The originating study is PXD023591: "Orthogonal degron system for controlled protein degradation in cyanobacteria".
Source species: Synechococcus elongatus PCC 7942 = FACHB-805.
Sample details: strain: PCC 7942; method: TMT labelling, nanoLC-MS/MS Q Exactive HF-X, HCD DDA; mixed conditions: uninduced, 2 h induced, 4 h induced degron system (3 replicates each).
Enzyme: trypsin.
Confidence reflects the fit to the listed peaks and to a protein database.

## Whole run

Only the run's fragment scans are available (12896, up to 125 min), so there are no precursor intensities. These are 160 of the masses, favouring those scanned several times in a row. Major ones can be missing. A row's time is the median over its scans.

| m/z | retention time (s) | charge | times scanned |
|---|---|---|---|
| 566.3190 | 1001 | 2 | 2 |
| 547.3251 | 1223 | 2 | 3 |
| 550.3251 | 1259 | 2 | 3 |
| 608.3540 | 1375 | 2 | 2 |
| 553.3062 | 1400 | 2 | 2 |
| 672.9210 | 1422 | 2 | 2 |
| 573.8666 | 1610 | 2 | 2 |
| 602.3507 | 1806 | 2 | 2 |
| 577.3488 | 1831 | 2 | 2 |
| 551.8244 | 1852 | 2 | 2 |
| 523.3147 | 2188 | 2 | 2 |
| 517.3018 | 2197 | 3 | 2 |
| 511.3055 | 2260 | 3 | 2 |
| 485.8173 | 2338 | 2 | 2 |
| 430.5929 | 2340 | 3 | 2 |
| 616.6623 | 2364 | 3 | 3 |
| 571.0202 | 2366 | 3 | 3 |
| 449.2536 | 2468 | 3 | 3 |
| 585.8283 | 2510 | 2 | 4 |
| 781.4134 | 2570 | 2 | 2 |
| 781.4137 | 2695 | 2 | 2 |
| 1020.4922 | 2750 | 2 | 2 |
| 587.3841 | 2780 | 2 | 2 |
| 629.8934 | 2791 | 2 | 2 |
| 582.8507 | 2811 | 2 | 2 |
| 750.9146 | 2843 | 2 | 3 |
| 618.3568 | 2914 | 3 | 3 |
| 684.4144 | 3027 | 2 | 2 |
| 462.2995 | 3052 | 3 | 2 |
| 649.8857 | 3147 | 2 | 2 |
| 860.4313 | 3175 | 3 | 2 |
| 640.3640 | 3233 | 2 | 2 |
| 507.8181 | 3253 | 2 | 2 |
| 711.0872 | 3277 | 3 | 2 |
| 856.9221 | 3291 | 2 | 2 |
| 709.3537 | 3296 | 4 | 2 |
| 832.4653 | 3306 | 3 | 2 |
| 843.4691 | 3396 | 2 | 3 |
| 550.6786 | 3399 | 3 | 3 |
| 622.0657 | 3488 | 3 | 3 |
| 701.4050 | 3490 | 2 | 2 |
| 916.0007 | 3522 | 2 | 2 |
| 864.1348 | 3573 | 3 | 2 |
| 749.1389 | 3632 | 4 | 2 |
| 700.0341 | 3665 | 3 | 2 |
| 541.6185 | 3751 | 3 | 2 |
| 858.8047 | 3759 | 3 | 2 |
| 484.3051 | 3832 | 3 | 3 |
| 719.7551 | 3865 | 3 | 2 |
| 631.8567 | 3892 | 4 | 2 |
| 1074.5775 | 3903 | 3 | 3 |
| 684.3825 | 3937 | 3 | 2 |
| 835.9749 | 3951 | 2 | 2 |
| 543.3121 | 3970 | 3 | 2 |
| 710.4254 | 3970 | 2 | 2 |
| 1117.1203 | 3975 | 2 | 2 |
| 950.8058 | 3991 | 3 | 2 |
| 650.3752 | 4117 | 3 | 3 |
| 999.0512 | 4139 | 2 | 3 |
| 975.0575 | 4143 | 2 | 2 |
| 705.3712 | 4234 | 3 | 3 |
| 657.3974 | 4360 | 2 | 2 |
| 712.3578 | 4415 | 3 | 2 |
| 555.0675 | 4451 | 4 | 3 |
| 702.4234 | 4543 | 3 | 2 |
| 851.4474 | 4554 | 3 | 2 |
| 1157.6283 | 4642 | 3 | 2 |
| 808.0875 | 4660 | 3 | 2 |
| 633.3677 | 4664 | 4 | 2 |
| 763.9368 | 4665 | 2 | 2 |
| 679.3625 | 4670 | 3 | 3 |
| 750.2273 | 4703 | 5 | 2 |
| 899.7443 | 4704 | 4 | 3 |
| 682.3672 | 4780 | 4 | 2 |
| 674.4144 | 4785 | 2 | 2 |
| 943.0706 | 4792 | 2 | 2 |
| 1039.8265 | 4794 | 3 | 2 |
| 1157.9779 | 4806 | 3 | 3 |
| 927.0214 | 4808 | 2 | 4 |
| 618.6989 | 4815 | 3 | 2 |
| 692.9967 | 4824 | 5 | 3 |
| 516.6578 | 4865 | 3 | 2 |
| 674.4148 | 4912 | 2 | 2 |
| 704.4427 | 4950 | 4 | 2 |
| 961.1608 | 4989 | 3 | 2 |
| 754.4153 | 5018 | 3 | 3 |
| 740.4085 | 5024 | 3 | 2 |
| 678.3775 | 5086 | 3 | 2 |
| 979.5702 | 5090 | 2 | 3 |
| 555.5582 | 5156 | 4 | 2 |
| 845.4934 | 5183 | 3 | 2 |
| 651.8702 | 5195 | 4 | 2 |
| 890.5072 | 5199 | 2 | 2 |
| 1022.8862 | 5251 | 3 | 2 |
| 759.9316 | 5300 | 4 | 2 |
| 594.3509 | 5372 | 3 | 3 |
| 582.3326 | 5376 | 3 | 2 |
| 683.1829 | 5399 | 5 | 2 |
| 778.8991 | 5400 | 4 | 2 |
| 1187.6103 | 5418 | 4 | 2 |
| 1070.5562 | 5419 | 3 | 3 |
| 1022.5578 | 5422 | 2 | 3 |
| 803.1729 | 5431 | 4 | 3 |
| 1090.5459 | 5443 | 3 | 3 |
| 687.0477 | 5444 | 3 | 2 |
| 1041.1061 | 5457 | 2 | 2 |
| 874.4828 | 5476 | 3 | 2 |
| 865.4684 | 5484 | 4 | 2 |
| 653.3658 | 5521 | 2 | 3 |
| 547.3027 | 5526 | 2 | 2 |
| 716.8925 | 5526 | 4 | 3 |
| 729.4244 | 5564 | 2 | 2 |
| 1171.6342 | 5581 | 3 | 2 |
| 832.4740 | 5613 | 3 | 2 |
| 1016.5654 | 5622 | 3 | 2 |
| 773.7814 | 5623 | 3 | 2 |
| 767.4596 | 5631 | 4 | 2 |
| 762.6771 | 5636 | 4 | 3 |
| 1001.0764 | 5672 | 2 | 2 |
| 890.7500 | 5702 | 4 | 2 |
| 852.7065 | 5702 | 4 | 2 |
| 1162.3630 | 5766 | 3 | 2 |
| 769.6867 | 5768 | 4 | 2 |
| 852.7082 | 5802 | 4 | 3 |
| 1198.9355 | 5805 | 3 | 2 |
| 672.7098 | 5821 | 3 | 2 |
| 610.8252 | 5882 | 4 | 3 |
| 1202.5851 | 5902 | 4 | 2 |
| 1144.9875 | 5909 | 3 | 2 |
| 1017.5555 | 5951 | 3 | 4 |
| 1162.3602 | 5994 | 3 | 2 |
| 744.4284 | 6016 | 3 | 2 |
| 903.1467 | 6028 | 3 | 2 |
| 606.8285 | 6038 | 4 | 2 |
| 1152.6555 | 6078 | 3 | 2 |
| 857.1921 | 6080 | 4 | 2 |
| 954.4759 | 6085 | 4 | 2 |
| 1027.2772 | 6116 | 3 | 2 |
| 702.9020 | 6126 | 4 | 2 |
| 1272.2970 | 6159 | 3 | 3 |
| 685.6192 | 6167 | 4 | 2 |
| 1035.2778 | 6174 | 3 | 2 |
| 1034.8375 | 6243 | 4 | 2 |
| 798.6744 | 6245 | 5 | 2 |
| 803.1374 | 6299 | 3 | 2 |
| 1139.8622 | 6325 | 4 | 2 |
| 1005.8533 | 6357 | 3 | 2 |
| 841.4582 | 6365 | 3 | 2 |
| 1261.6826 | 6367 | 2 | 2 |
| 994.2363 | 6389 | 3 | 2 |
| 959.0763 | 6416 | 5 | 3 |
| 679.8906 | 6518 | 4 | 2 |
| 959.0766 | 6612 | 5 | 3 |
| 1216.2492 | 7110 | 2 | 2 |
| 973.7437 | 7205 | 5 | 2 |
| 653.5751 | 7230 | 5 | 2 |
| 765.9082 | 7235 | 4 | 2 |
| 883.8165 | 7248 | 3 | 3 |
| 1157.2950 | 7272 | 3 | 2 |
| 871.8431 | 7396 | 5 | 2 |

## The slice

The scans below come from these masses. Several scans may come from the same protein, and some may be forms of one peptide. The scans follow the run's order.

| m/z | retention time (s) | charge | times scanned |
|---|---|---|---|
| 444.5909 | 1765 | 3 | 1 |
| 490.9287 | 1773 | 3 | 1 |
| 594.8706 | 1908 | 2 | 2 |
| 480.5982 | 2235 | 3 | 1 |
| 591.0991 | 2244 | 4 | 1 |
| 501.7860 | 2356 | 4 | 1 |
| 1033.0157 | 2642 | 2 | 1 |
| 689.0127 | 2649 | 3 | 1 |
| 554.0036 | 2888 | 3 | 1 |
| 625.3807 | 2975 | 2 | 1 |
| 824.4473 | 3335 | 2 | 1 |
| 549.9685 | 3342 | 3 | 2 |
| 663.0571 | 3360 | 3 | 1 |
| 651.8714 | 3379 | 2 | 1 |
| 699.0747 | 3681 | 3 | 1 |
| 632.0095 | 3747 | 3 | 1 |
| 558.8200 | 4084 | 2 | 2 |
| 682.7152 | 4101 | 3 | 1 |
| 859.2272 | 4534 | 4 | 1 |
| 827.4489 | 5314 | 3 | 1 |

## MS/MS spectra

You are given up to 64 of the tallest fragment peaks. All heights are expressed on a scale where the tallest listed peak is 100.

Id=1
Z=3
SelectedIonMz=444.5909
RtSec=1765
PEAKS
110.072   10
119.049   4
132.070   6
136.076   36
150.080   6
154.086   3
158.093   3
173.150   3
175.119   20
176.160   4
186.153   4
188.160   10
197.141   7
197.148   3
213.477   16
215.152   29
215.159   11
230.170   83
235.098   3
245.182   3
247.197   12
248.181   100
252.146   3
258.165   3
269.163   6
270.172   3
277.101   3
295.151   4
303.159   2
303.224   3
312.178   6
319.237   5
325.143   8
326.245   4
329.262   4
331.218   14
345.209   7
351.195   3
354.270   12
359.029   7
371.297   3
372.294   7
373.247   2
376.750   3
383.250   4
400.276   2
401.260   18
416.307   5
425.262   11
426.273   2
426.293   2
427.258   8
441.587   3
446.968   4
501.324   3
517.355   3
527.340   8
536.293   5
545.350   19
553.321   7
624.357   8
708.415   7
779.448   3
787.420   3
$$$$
Suggested sequence: (+229.16)-TLTYAQLHR (99%)
Protein: Acetyl-coenzyme A synthetase (acsA, Q31NI7)
Peak identities: H immonium = 110.072; Y immonium = 136.076; y1-NH3 = 158.093; y1 = 175.119; cleaved tag = 230.170; y2-NH3 = 295.151; a1 = 303.224; y2 = 312.178; b1 = 331.218; a2 = 416.307; y3 = 425.262; b2-H2O = 426.293; a3 = 517.355; b3-H2O = 527.340; y4-NH3 = 536.293; b3 = 545.350; y4 = 553.321; y5 = 624.357; b4 = 708.415; b5 = 779.448; y6 = 787.420

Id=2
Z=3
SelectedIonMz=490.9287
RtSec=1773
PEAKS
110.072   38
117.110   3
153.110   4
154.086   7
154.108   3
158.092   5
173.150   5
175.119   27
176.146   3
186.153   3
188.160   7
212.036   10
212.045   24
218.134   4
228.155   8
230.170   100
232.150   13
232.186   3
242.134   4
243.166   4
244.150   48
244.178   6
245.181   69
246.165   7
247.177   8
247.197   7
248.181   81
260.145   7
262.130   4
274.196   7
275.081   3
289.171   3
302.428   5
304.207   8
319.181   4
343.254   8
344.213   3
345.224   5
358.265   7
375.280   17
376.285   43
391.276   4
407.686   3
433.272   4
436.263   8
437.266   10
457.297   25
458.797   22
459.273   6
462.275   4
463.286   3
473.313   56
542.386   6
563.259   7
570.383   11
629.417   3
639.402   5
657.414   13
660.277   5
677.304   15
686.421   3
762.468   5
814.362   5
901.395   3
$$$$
Suggested sequence: (+229.16)-LNISHNC(+57.02)LDR (99%)
Protein: Acetyl-coenzyme A synthetase (acsA, Q31NI7)
Peak identities: H immonium = 110.072; y1-NH3 = 158.092; y1 = 175.119; cleaved tag = 230.170; b1 = 343.254; y6(2+) = 407.686; b2 = 457.297; a3 = 542.386; y4 = 563.259; b3 = 570.383; a4 = 629.417; b4-H2O = 639.402; b4 = 657.414; y5-NH3 = 660.277; y5 = 677.304; y6 = 814.362; y7 = 901.395

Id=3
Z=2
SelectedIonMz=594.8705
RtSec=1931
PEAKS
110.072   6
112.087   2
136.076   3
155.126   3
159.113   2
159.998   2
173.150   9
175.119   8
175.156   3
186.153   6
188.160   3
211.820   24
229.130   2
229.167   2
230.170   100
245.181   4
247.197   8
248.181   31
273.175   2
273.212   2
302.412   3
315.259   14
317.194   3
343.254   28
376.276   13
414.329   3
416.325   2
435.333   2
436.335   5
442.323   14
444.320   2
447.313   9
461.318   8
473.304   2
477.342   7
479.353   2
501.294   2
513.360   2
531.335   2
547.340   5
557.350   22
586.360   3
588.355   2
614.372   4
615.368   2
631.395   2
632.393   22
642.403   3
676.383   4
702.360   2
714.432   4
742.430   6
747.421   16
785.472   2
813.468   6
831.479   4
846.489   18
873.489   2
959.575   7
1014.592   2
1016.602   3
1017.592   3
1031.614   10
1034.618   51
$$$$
Suggested sequence: (+229.16)-LVDGQAK(+229.16) (99%)
Protein: Acetyl-coenzyme A synthetase (acsA, Q31NI7)
Peak identities: cleaved tag = 230.170; a1 = 315.259; b1 = 343.254; y1 = 376.276; a2 = 414.329; b2 = 442.323; y2 = 447.313; b3 = 557.350; prec-NH3(2+) = 586.360; b4 = 614.372; y4-NH3 = 615.368; y4 = 632.393; a5 = 714.432; b5 = 742.430; y5 = 747.421; a6 = 785.472; b6 = 813.468; y6 = 846.489

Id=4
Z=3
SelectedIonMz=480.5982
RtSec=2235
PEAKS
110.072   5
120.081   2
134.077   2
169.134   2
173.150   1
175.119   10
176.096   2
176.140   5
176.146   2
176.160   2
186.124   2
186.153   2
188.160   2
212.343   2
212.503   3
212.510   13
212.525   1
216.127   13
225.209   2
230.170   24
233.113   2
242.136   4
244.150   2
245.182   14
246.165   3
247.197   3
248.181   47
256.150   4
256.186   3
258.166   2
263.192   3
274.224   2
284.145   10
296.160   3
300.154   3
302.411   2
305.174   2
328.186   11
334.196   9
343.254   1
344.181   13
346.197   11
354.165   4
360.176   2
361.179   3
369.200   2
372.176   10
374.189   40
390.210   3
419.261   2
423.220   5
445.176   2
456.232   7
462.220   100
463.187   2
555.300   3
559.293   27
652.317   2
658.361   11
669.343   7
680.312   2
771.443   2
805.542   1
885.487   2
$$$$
Suggested sequence: (+229.16)-VDDVINVSGHR (99%)
Protein: Acetyl-coenzyme A synthetase (acsA, Q31NI7)
Peak identities: H immonium = 110.072; y1 = 175.119; cleaved tag = 230.170; y3 = 369.200; y4 = 456.232; y5 = 555.300; b3 = 559.293; y6-NH3 = 652.317; b4 = 658.361; y6 = 669.343; b5 = 771.443; b6 = 885.487

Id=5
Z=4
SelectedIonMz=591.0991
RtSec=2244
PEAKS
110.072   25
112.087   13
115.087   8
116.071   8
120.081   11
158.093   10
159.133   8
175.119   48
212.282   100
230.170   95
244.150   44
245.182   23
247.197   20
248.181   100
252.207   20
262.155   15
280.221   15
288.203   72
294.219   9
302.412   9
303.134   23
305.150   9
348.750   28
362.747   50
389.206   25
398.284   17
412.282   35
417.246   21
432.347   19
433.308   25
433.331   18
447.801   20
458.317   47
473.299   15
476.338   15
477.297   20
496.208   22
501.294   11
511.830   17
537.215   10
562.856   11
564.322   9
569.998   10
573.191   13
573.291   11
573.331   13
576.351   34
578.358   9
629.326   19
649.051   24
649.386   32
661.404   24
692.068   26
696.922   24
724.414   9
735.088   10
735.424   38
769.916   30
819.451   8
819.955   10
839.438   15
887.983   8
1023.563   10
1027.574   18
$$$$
Suggested sequence: (+229.16)-K(+229.16)HVAQEIGAIARPDEIR (99%)
Protein: Acetyl-coenzyme A synthetase (acsA, Q31NI7)
Peak identities: H immonium = 110.072; R-NH3 immonium = 112.087; y1-NH3 = 158.093; y1 = 175.119; cleaved tag = 230.170; y2 = 288.203; b1(2+) = 294.219; b2(2+) = 362.747; b3(2+) = 412.282; y3 = 417.246; b4(2+) = 447.801; b5(2+) = 511.830; b6(2+) = 576.351; b12(3+) = 578.358; y5 = 629.326; b14(3+) = 649.051; b14(3+) M+1 = 649.386; b8(2+) = 661.404; b15(3+) = 692.068; b9(2+) = 696.922; y14(2+) = 769.916; y15(2+) = 819.451; y15(2+) M+1 = 819.955; y7-NH3 = 839.438; y16(2+) = 887.983; y9-NH3 = 1023.563

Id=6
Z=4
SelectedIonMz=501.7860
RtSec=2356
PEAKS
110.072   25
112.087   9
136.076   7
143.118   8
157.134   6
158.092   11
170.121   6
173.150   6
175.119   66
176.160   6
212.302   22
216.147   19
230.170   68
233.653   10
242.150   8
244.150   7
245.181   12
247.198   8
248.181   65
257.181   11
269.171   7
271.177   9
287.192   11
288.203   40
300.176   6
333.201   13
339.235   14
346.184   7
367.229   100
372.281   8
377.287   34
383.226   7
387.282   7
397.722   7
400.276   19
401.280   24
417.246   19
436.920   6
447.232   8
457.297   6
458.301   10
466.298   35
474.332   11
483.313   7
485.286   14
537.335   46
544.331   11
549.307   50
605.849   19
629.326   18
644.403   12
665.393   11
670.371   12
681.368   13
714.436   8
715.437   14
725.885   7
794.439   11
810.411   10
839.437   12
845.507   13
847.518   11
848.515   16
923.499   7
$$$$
Against scan 5, this peptide measures about 357.25 Da lighter. Recurring here: that scan's y1, y2, y3 and y5. Moved by the same mass, divided by the ion's charge: that scan's b3(2+) to 233.653 (b2(2+) here), b4(2+) to 269.171 (b3(2+) here), b5(2+) to 333.201 (b4(2+) here), b6(2+) to 397.722 (b5(2+) here).
Suggested sequence: (+229.16)-HVAQEIGAIARPDEIR (99%)
Protein: Acetyl-coenzyme A synthetase (acsA, Q31NI7)
Peak identities: H immonium = 110.072; R-NH3 immonium = 112.087; y1-NH3 = 158.092; y1 = 175.119; cleaved tag = 230.170; b2(2+) = 233.653; IGA internal = 242.150; b3(2+) = 269.171; y2-NH3 = 271.177; y2 = 288.203; b4(2+) = 333.201; a1 = 339.235; b1 = 367.229; b5(2+) = 397.722; y3 = 417.246; b2 = 466.298; b3 = 537.335; y10(2+) = 549.307; y11(2+) = 605.849; y5 = 629.326; b4 = 665.393; y12(2+) = 670.371; y13-NH3(2+) = 725.885; b5 = 794.439; y7-NH3 = 839.437

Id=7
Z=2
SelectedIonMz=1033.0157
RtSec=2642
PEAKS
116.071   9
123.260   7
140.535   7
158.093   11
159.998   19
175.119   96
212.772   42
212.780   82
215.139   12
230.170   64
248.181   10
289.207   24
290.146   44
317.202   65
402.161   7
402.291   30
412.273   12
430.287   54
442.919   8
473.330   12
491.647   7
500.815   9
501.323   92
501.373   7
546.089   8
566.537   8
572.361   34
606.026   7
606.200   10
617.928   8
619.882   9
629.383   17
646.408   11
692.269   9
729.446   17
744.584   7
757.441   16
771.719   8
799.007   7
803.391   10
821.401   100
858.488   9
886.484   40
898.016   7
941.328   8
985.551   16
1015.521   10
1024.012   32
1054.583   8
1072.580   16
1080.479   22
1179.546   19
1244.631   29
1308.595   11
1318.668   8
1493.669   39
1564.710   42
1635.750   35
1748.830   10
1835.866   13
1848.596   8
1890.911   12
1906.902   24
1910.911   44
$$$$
Suggested sequence: (+229.16)-SLAAGQEVSGDTSTLEDR (99%)
Protein: Acetyl-coenzyme A synthetase (acsA, Q31NI7)
Peak identities: y1-NH3 = 158.093; y1 = 175.119; TL internal = 215.139; cleaved tag = 230.170; a1 = 289.207; y2 = 290.146; b1 = 317.202; y3-NH3 = 402.161; a2 = 402.291; b2-H2O = 412.273; b2 = 430.287; a3 = 473.330; b3 = 501.323; b4 = 572.361; b5 = 629.383; a6 = 729.446; b6 = 757.441; y7-H2O = 803.391; y7 = 821.401; a7 = 858.488; b7 = 886.484; b8 = 985.551; prec-H2O(2+) = 1024.012; b9-H2O = 1054.583; b9 = 1072.580; y10 = 1080.479; y11 = 1179.546; b11 = 1244.631; y12 = 1308.595; y14 = 1493.669; y15 = 1564.710; y16 = 1635.750; y17 = 1748.830; b17 = 1890.911

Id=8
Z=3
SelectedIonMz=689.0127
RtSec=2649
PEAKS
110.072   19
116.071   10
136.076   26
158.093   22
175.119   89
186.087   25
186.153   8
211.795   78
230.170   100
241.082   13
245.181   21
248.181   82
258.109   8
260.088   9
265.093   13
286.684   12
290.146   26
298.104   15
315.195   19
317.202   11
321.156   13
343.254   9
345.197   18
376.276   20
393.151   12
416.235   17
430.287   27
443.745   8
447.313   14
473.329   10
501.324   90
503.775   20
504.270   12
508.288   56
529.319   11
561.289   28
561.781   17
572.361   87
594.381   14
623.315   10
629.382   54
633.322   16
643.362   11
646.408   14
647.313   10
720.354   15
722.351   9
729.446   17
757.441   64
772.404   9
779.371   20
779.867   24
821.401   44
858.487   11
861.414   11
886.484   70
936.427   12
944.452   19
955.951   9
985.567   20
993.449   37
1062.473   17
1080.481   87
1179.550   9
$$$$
Same neutral mass as scan 7, in a different charge state and at about the same time. Recurring here: that scan's b5, b6, b7, y1, y2, y7, y10 and y11.
Suggested sequence: (+229.16)-SLAAGQEVSGDTSTLEDR (99%)
Protein: Acetyl-coenzyme A synthetase (acsA, Q31NI7)
Peak identities: y1-NH3 = 158.093; y1 = 175.119; GQ internal = 186.087; cleaved tag = 230.170; QE internal = 258.109; SGD internal = 260.088; y2 = 290.146; b1 = 317.202; b2 = 430.287; a3 = 473.329; b3 = 501.324; b4 = 572.361; b5 = 629.382; y5 = 633.322; y6 = 720.354; a6 = 729.446; b6 = 757.441; y7 = 821.401; a7 = 858.487; b7 = 886.484; y8 = 936.427; y9 = 993.449; y10-H2O = 1062.473; y10 = 1080.481; y11 = 1179.550

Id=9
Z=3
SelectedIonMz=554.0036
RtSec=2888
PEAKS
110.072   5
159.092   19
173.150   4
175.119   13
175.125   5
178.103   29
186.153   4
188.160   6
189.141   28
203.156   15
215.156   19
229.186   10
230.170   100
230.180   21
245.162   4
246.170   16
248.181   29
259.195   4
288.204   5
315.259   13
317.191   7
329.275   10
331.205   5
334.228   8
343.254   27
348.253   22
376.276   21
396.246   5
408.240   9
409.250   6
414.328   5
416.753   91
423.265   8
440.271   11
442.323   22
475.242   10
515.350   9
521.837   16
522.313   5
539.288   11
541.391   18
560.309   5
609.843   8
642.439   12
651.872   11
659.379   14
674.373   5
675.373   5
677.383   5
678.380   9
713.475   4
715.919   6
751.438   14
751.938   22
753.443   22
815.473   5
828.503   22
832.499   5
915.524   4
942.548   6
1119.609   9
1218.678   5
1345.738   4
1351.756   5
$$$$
Suggested sequence: (+229.16)-LVVTADGGWRK(+229.16) (99%)
Protein: Acetyl-coenzyme A synthetase (acsA, Q31NI7)
Peak identities: W immonium = 159.092; cleaved tag = 230.170; a1 = 315.259; b1 = 343.254; y1 = 376.276; y5-NH3(2+) = 408.240; a2 = 414.328; y5(2+) = 416.753; b2 = 442.323; y2-NH3 = 515.350; b3 = 541.391; y8(2+) = 560.309; y9(2+) = 609.843; b4 = 642.439; y10(2+) = 659.379; b5 = 713.475; y5-NH3 = 815.473; b6 = 828.503; y5 = 832.499; b8 = 942.548; y8 = 1119.609; y9 = 1218.678

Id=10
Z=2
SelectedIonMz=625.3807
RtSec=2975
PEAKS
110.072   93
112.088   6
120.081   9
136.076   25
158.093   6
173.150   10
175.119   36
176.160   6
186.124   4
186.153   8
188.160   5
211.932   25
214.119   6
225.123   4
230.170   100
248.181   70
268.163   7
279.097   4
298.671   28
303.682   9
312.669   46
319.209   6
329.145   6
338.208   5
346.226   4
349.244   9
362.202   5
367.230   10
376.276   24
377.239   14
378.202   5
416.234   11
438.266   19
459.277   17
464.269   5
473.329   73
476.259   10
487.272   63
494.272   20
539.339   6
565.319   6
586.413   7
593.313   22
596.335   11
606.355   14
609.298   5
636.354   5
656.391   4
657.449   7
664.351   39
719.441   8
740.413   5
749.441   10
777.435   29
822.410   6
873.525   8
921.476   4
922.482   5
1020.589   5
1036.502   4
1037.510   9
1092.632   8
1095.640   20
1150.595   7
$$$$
Suggested sequence: (+229.16)-FSEALPK(+229.16) (99%)
Protein: Acetyl-coenzyme A synthetase (acsA, Q31NI7)
Peak identities: F immonium = 120.081; cleaved tag = 230.170; a1 = 349.244; y1 = 376.276; b1 = 377.239; b2 = 464.269; y2 = 473.329; a3 = 565.319; y3 = 586.413; b3 = 593.313; a4 = 636.354; y4 = 657.449; b4 = 664.351; a5 = 749.441; b5 = 777.435; y6 = 873.525
Probable second peptide in the scan: (+229.16)-EGAHVLDVNVDYVGR (3+, m/z 624.67): y1 = 175.119; b2 = 416.234; b3 = 487.272; y4 = 494.272; y5 = 609.298; y7 = 822.410; y8 = 921.476; y9 = 1036.502

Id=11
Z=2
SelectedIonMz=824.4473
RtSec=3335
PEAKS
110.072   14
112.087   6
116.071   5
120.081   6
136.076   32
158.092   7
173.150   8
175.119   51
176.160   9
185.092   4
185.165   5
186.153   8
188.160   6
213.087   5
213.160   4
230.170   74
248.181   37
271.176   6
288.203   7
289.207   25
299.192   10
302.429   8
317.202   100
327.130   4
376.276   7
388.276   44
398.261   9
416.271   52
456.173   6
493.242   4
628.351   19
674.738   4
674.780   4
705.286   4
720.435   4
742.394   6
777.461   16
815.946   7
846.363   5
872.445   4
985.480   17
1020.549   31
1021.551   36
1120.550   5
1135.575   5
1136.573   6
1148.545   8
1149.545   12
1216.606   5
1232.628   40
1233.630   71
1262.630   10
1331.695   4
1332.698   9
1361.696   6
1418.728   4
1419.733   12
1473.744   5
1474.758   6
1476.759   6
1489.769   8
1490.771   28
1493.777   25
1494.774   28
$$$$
Suggested sequence: (+229.16)-SVPDNEGGYLVIR (99%)
Protein: Acetyl-coenzyme A synthetase (acsA, Q31NI7)
Peak identities: R-NH3 immonium = 112.087; Y immonium = 136.076; y1-NH3 = 158.092; y1 = 175.119; PD-CO internal = 185.092; LV-CO internal = 185.165; PD internal = 213.087; LV internal = 213.160; cleaved tag = 230.170; y2-NH3 = 271.176; y2 = 288.203; a1 = 289.207; b1 = 317.202; PDN internal = 327.130; a2 = 388.276; b2-H2O = 398.261; b2 = 416.271; PDNE internal = 456.173; b4 = 628.351; y6 = 720.435; b5 = 742.394; y7 = 777.461; b8 = 985.480; y9 = 1020.549; y9 M+1 = 1021.551; a9 = 1120.550; y10 = 1135.575; y10 M+1 = 1136.573; b9 = 1148.545; y11 = 1232.628; y12 = 1331.695

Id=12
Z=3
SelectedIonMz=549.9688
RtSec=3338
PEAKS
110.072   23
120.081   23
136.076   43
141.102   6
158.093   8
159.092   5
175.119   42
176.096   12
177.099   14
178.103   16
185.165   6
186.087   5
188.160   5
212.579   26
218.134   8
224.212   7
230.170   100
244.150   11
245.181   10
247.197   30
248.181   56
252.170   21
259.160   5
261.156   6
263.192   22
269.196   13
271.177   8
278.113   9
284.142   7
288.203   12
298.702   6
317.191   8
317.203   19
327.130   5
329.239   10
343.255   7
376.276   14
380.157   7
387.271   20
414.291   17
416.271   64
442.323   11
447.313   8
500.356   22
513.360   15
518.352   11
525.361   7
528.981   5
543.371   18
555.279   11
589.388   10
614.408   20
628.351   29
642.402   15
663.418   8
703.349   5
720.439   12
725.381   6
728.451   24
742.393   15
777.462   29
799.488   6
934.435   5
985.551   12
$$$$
The same neutral mass as scan 11, at another charge and at about the same time. Shared peaks include scan 11's b1, b2, b4, b5, y1, y2, y6 and y7.
Suggested sequence: (+229.16)-SVPDNEGGYLVIR (99%)
Protein: Acetyl-coenzyme A synthetase (acsA, Q31NI7)
Peak identities: Y immonium = 136.076; y1-NH3 = 158.093; y1 = 175.119; cleaved tag = 230.170; y2-NH3 = 271.177; GGY internal = 278.113; y2 = 288.203; b1 = 317.203; PDN internal = 327.130; y3 = 387.271; b2 = 416.271; y4 = 500.356; b4 = 628.351; y5 = 663.418; y6 = 720.439; b5 = 742.393; y7 = 777.462

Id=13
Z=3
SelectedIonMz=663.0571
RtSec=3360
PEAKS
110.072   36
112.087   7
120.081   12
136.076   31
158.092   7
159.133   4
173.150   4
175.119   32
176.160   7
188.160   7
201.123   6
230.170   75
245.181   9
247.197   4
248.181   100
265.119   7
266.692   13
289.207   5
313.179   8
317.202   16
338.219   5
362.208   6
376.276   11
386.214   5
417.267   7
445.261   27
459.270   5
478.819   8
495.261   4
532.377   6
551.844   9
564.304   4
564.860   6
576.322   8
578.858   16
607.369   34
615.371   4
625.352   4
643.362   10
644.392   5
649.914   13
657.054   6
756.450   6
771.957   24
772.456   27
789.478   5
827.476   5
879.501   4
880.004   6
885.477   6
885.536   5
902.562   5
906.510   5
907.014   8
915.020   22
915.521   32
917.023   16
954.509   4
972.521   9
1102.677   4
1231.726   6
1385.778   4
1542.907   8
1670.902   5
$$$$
Suggested sequence: (+229.16)-SQPTIESILQEK(+229.16)R (99%)
Protein: Acetyl-coenzyme A synthetase (acsA, Q31NI7)
Peak identities: R-NH3 immonium = 112.087; y1-NH3 = 158.092; y1 = 175.119; cleaved tag = 230.170; y2(2+) = 266.692; a1 = 289.207; b1 = 317.202; a2 = 417.267; b2 = 445.261; y2 = 532.377; y7(2+) = 551.844; a4 = 615.371; b4-H2O = 625.352; b4 = 643.362; y3-NH3 = 644.392; prec-H2O(3+) = 657.054; b5 = 756.450; y11(2+) = 771.957; y4-NH3 = 772.456; y4 = 789.478; y12-NH3(2+) = 827.476; y5-NH3 = 885.536; y5 = 902.562; b7-H2O = 954.509; b7 = 972.521; y7 = 1102.677; y8 = 1231.726; y11 = 1542.907

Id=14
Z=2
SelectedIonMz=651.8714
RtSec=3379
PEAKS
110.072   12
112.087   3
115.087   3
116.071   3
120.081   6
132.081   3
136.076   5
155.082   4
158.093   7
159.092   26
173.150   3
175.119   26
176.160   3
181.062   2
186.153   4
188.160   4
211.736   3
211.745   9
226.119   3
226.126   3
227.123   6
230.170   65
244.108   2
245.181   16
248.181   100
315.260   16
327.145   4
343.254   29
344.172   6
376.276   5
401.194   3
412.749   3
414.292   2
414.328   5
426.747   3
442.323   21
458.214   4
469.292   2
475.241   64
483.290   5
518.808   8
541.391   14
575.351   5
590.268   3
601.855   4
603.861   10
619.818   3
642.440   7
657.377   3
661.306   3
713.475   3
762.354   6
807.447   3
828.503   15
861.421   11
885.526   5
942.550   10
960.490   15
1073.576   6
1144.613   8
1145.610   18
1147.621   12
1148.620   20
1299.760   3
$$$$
Against scan 9, this peptide measures about 357.26 Da lighter. Recurring here: scan 9's b1, b2, b3, b4, b5, b6 and b8. Shifted by that mass: scan 9's y5 to 475.241 (y4 here), y8 to 762.354 (y7 here), y9 to 861.421 (y8 here).
Suggested sequence: (+229.16)-LVVTADGGWR (99%)
Protein: Acetyl-coenzyme A synthetase (acsA, Q31NI7)
Peak identities: R-NH3 immonium = 112.087; y1-NH3 = 158.093; W immonium = 159.092; y1 = 175.119; cleaved tag = 230.170; GW internal = 244.108; a1 = 315.260; b1 = 343.254; y2-NH3 = 344.172; y3-NH3 = 401.194; a2 = 414.328; b2 = 442.323; y4-NH3 = 458.214; y4 = 475.241; b3 = 541.391; y5 = 590.268; b4 = 642.440; y6 = 661.306; b5 = 713.475; y7 = 762.354; b6 = 828.503; y8 = 861.421; b7 = 885.526; b8 = 942.550; y9 = 960.490

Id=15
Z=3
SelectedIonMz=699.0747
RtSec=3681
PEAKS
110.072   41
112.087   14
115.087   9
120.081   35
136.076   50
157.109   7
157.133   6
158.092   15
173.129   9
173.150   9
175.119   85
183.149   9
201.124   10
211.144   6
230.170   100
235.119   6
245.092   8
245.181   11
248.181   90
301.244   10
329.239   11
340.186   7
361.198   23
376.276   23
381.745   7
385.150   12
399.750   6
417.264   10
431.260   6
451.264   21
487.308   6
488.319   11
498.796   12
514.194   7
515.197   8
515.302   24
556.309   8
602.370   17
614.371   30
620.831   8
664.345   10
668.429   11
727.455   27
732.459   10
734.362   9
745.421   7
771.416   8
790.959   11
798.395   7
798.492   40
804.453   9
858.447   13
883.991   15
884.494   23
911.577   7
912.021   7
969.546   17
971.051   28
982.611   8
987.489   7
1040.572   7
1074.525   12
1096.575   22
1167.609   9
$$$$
Suggested sequence: (+229.16)-VGEVLAIAPDRQELTVR (99%)
Protein: Endonuclease MutS2 (mutS2, Q31QM6)
Peak identities: R-NH3 immonium = 112.087; y1-H2O = 157.109; y1-NH3 = 158.092; y1 = 175.119; cleaved tag = 230.170; a1 = 301.244; b1 = 329.239; y7(2+) = 451.264; a3 = 487.308; y4 = 488.319; b3 = 515.302; b4 = 614.371; b5 = 727.455; y6 = 745.421; y14(2+) = 790.959; b6 = 798.492; b13(2+) = 804.453; y16(2+) = 883.991; y7-NH3 = 884.494; b7 = 911.577; b8 = 982.611; y9-NH3 = 1096.575; y10-NH3 = 1167.609
Probable second peptide in the scan: (+229.16)-RLGFSAYSESAPLEWR (3+, m/z 700.03): y2 = 361.198; y6 = 771.416; y7 = 858.447; y8 = 987.489; y9 = 1074.525

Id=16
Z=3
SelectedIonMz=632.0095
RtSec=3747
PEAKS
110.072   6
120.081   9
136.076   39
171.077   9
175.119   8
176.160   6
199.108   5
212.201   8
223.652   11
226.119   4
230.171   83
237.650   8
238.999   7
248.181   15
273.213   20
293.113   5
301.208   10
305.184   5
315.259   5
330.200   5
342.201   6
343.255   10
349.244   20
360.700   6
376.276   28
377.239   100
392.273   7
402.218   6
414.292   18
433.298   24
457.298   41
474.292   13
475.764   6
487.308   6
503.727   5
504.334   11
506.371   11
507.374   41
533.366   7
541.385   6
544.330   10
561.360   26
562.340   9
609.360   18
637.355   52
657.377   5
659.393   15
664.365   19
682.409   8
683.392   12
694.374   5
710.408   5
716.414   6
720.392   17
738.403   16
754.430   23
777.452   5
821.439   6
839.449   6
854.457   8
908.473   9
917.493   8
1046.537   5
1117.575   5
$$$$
Suggested sequence: (+229.16)-INPEAYEALC(+57.02)QK(+229.16) (99%)
Protein: Acetyl-coenzyme A synthetase (acsA, Q31NI7)
Peak identities: Y immonium = 136.076; cleaved tag = 230.171; a1 = 315.259; b1 = 343.255; y1 = 376.276; b2 = 457.298; y2-NH3 = 487.308; y2 = 504.334; y3 = 664.365; b4 = 683.392; b5 = 754.430; y4 = 777.452; b6 = 917.493; b7 = 1046.537; b8 = 1117.575

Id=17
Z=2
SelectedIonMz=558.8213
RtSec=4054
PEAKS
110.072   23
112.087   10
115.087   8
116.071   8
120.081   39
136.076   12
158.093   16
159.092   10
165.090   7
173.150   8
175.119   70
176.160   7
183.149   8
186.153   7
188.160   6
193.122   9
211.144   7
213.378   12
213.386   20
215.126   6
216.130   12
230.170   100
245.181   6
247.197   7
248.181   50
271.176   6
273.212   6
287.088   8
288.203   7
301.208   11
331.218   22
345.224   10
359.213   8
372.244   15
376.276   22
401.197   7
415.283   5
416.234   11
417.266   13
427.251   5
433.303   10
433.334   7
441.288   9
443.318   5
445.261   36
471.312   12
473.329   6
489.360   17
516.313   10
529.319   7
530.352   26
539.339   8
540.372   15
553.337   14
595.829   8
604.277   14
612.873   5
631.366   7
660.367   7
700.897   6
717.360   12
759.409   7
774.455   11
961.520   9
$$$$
Suggested sequence: (+229.16)-EREQGLR (45%); alternatively (+229.16)-TC(+57.02)PAIGLR (15%); alternatively another sequence or form (40%)
The fragments do not clearly separate these candidates.
Protein: a variant or close relative of Endonuclease MutS2 (mutS2, Q31QM6), if the peptide is right
Peak identities (top candidate): R-NH3 immonium = 112.087; y1-NH3 = 158.093; y1 = 175.119; cleaved tag = 230.170; y2-NH3 = 271.176; y2 = 288.203; a1 = 331.218; y3 = 345.224; b1 = 359.213

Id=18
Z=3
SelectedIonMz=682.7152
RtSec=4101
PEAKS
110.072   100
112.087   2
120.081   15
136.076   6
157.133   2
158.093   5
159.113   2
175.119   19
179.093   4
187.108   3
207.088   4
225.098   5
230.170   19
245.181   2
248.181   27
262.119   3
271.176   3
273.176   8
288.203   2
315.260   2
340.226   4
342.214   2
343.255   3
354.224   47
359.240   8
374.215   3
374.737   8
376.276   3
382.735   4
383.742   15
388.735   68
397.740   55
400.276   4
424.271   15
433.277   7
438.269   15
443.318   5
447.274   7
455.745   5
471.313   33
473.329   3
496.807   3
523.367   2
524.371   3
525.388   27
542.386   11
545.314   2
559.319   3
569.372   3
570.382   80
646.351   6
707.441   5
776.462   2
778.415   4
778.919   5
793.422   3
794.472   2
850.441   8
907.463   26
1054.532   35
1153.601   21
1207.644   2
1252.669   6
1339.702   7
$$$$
Suggested sequence: (+229.16)-IGAVHSVVFGGFSAEALR (99%)
Protein: Acetyl-coenzyme A synthetase (acsA, Q31NI7)
Peak identities: H immonium = 110.072; R-NH3 immonium = 112.087; F immonium = 120.081; y1-NH3 = 158.093; SV-CO internal = 159.113; y1 = 175.119; SV internal = 187.108; HS-H2O internal = 207.088; HS internal = 225.098; cleaved tag = 230.170; FGG internal = 262.119; y2-NH3 = 271.176; y2 = 288.203; a1 = 315.260; y3-NH3 = 342.214; b1 = 343.255; b5(2+) = 354.224; y3 = 359.240; b6-H2O(2+) = 388.735; b6(2+) = 397.740; b2 = 400.276; b7-H2O(2+) = 438.269; a3 = 443.318; b7(2+) = 447.274; b3 = 471.313; b8(2+) = 496.807; a4 = 542.386; y5 = 559.319; b4 = 570.382; y6 = 646.351; b5 = 707.441; b6-H2O = 776.462; y7 = 793.422; b6 = 794.472; y8 = 850.441; y9 = 907.463; y10 = 1054.532; y11 = 1153.601; y12 = 1252.669; y13 = 1339.702

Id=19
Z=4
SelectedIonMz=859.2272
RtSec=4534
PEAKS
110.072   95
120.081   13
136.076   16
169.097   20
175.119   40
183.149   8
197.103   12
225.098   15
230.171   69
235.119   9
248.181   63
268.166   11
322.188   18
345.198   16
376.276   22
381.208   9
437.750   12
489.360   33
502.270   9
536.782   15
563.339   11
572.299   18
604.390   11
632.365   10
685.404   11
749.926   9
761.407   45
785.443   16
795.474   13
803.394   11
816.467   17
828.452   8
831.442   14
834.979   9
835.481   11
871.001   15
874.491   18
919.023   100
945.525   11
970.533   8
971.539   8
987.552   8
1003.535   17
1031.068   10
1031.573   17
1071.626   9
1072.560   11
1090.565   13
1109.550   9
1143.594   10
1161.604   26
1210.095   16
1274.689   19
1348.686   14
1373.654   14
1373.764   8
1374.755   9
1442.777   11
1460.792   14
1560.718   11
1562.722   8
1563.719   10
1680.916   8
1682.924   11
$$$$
Suggested sequence: (+229.16)-LGTMEIESALVSHPAVAEAAVVGRPDDLK(+229.16) (99%)
Protein: Acetyl-coenzyme A synthetase (acsA, Q31NI7)
Peak identities: H immonium = 110.072; PA internal = 169.097; SH-CO internal = 197.103; SH internal = 225.098; cleaved tag = 230.171; HP internal = 235.119; PAV internal = 268.166; y1 = 376.276; y2 = 489.360; y3 = 604.390; b4 = 632.365; y11(2+) = 685.404; y12(2+) = 749.926; b5 = 761.407; y13(2+) = 785.443; y5 = 816.467; y14(2+) = 834.979; y14(2+) M+1 = 835.481; b6 = 874.491; y16(2+) = 919.023; y17(2+) = 987.552; b7 = 1003.535; y18(2+) = 1031.068; y18(2+) M+1 = 1031.573; b8-H2O = 1072.560; b8 = 1090.565; b9-H2O = 1143.594; b9 = 1161.604; b10 = 1274.689; b11 = 1373.764; b12-H2O = 1442.777; b12 = 1460.792

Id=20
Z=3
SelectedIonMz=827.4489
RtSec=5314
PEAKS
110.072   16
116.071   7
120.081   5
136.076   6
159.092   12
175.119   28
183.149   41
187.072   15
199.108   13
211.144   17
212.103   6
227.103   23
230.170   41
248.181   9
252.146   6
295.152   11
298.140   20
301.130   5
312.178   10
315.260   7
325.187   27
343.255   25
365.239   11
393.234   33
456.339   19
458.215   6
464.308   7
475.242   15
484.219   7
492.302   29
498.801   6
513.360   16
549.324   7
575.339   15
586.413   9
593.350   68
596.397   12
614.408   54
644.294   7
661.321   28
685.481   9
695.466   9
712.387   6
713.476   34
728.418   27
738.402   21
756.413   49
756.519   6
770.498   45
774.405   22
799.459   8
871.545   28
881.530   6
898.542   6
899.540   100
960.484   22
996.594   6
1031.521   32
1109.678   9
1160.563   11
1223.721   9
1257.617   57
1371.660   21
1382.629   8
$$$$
Suggested sequence: (+229.16)-LLGTVGEPINPEAWIWYHR (99%)
Protein: Acetyl-coenzyme A synthetase (acsA, Q31NI7)
Peak identities: H immonium = 110.072; Y immonium = 136.076; W immonium = 159.092; y1 = 175.119; PI-CO internal = 183.149; GE internal = 187.072; EP-CO internal = 199.108; PI internal = 211.144; NP internal = 212.103; EP internal = 227.103; cleaved tag = 230.170; y2-NH3 = 295.152; PEA internal = 298.140; YH internal = 301.130; y2 = 312.178; a1 = 315.260; PIN internal = 325.187; b1 = 343.255; b2 = 456.339; y3-NH3 = 458.215; y3 = 475.242; PEAW internal = 484.219; b3 = 513.360; a4 = 586.413; b4-H2O = 596.397; b4 = 614.408; y4-NH3 = 644.294; y4 = 661.321; a5 = 685.481; b5-H2O = 695.466; b5 = 713.476; b6 = 770.498; y5 = 774.405; a7 = 871.545; b7-H2O = 881.530; b7 = 899.540; y6 = 960.484; b8 = 996.594; y7 = 1031.521; b9 = 1109.678; y8 = 1160.563; b10 = 1223.721; y9 = 1257.617; y10 = 1371.660

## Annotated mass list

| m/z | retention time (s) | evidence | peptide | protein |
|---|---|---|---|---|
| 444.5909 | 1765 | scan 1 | (+229.16)-TLTYAQLHR | acsA |
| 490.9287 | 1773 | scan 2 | (+229.16)-LNISHNC(+57.02)LDR | acsA |
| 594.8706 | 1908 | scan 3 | (+229.16)-LVDGQAK(+229.16) | acsA |
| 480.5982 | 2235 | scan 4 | (+229.16)-VDDVINVSGHR | acsA |
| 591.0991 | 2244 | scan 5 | (+229.16)-K(+229.16)HVAQEIGAIARPDEIR | acsA |
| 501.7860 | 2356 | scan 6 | (+229.16)-HVAQEIGAIARPDEIR | acsA |
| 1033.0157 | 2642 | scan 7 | (+229.16)-SLAAGQEVSGDTSTLEDR | acsA |
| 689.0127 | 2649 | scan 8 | (+229.16)-SLAAGQEVSGDTSTLEDR | acsA |
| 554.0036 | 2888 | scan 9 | (+229.16)-LVVTADGGWRK(+229.16) | acsA |
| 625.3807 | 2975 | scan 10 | (+229.16)-FSEALPK(+229.16) | acsA |
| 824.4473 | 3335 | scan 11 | (+229.16)-SVPDNEGGYLVIR | acsA |
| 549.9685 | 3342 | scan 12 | (+229.16)-SVPDNEGGYLVIR | acsA |
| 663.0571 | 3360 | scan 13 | (+229.16)-SQPTIESILQEK(+229.16)R | acsA |
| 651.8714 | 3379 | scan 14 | (+229.16)-LVVTADGGWR | acsA |
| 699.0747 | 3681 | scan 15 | (+229.16)-VGEVLAIAPDRQELTVR | mutS2 |
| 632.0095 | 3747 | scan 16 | (+229.16)-INPEAYEALC(+57.02)QK(+229.16) | acsA |
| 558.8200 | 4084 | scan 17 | (+229.16)-EREQGLR (only a guess) | a variant or close relative of mutS2, if the peptide is right |
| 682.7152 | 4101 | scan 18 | (+229.16)-IGAVHSVVFGGFSAEALR | acsA |
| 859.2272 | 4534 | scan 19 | (+229.16)-LGTMEIESALVSHPAVAEAAVVGRPDDLK(+229.16) | acsA |
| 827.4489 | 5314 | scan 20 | (+229.16)-LLGTVGEPINPEAWIWYHR | acsA |

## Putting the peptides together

- Scans 1, 2, 3, 4, 5, 6, 7, 8, 9, 10, 11, 12, 13, 14, 16, 18, 19 and 20: 16 peptides of Acetyl-coenzyme A synthetase (acsA, Q31NI7). These scans cover residues 2-14, 28-39, 82-91, 114-122, 162-179, 182-199, 389-407, 462-474, 528-567, 593-616 and 629-646 of its 656 residues.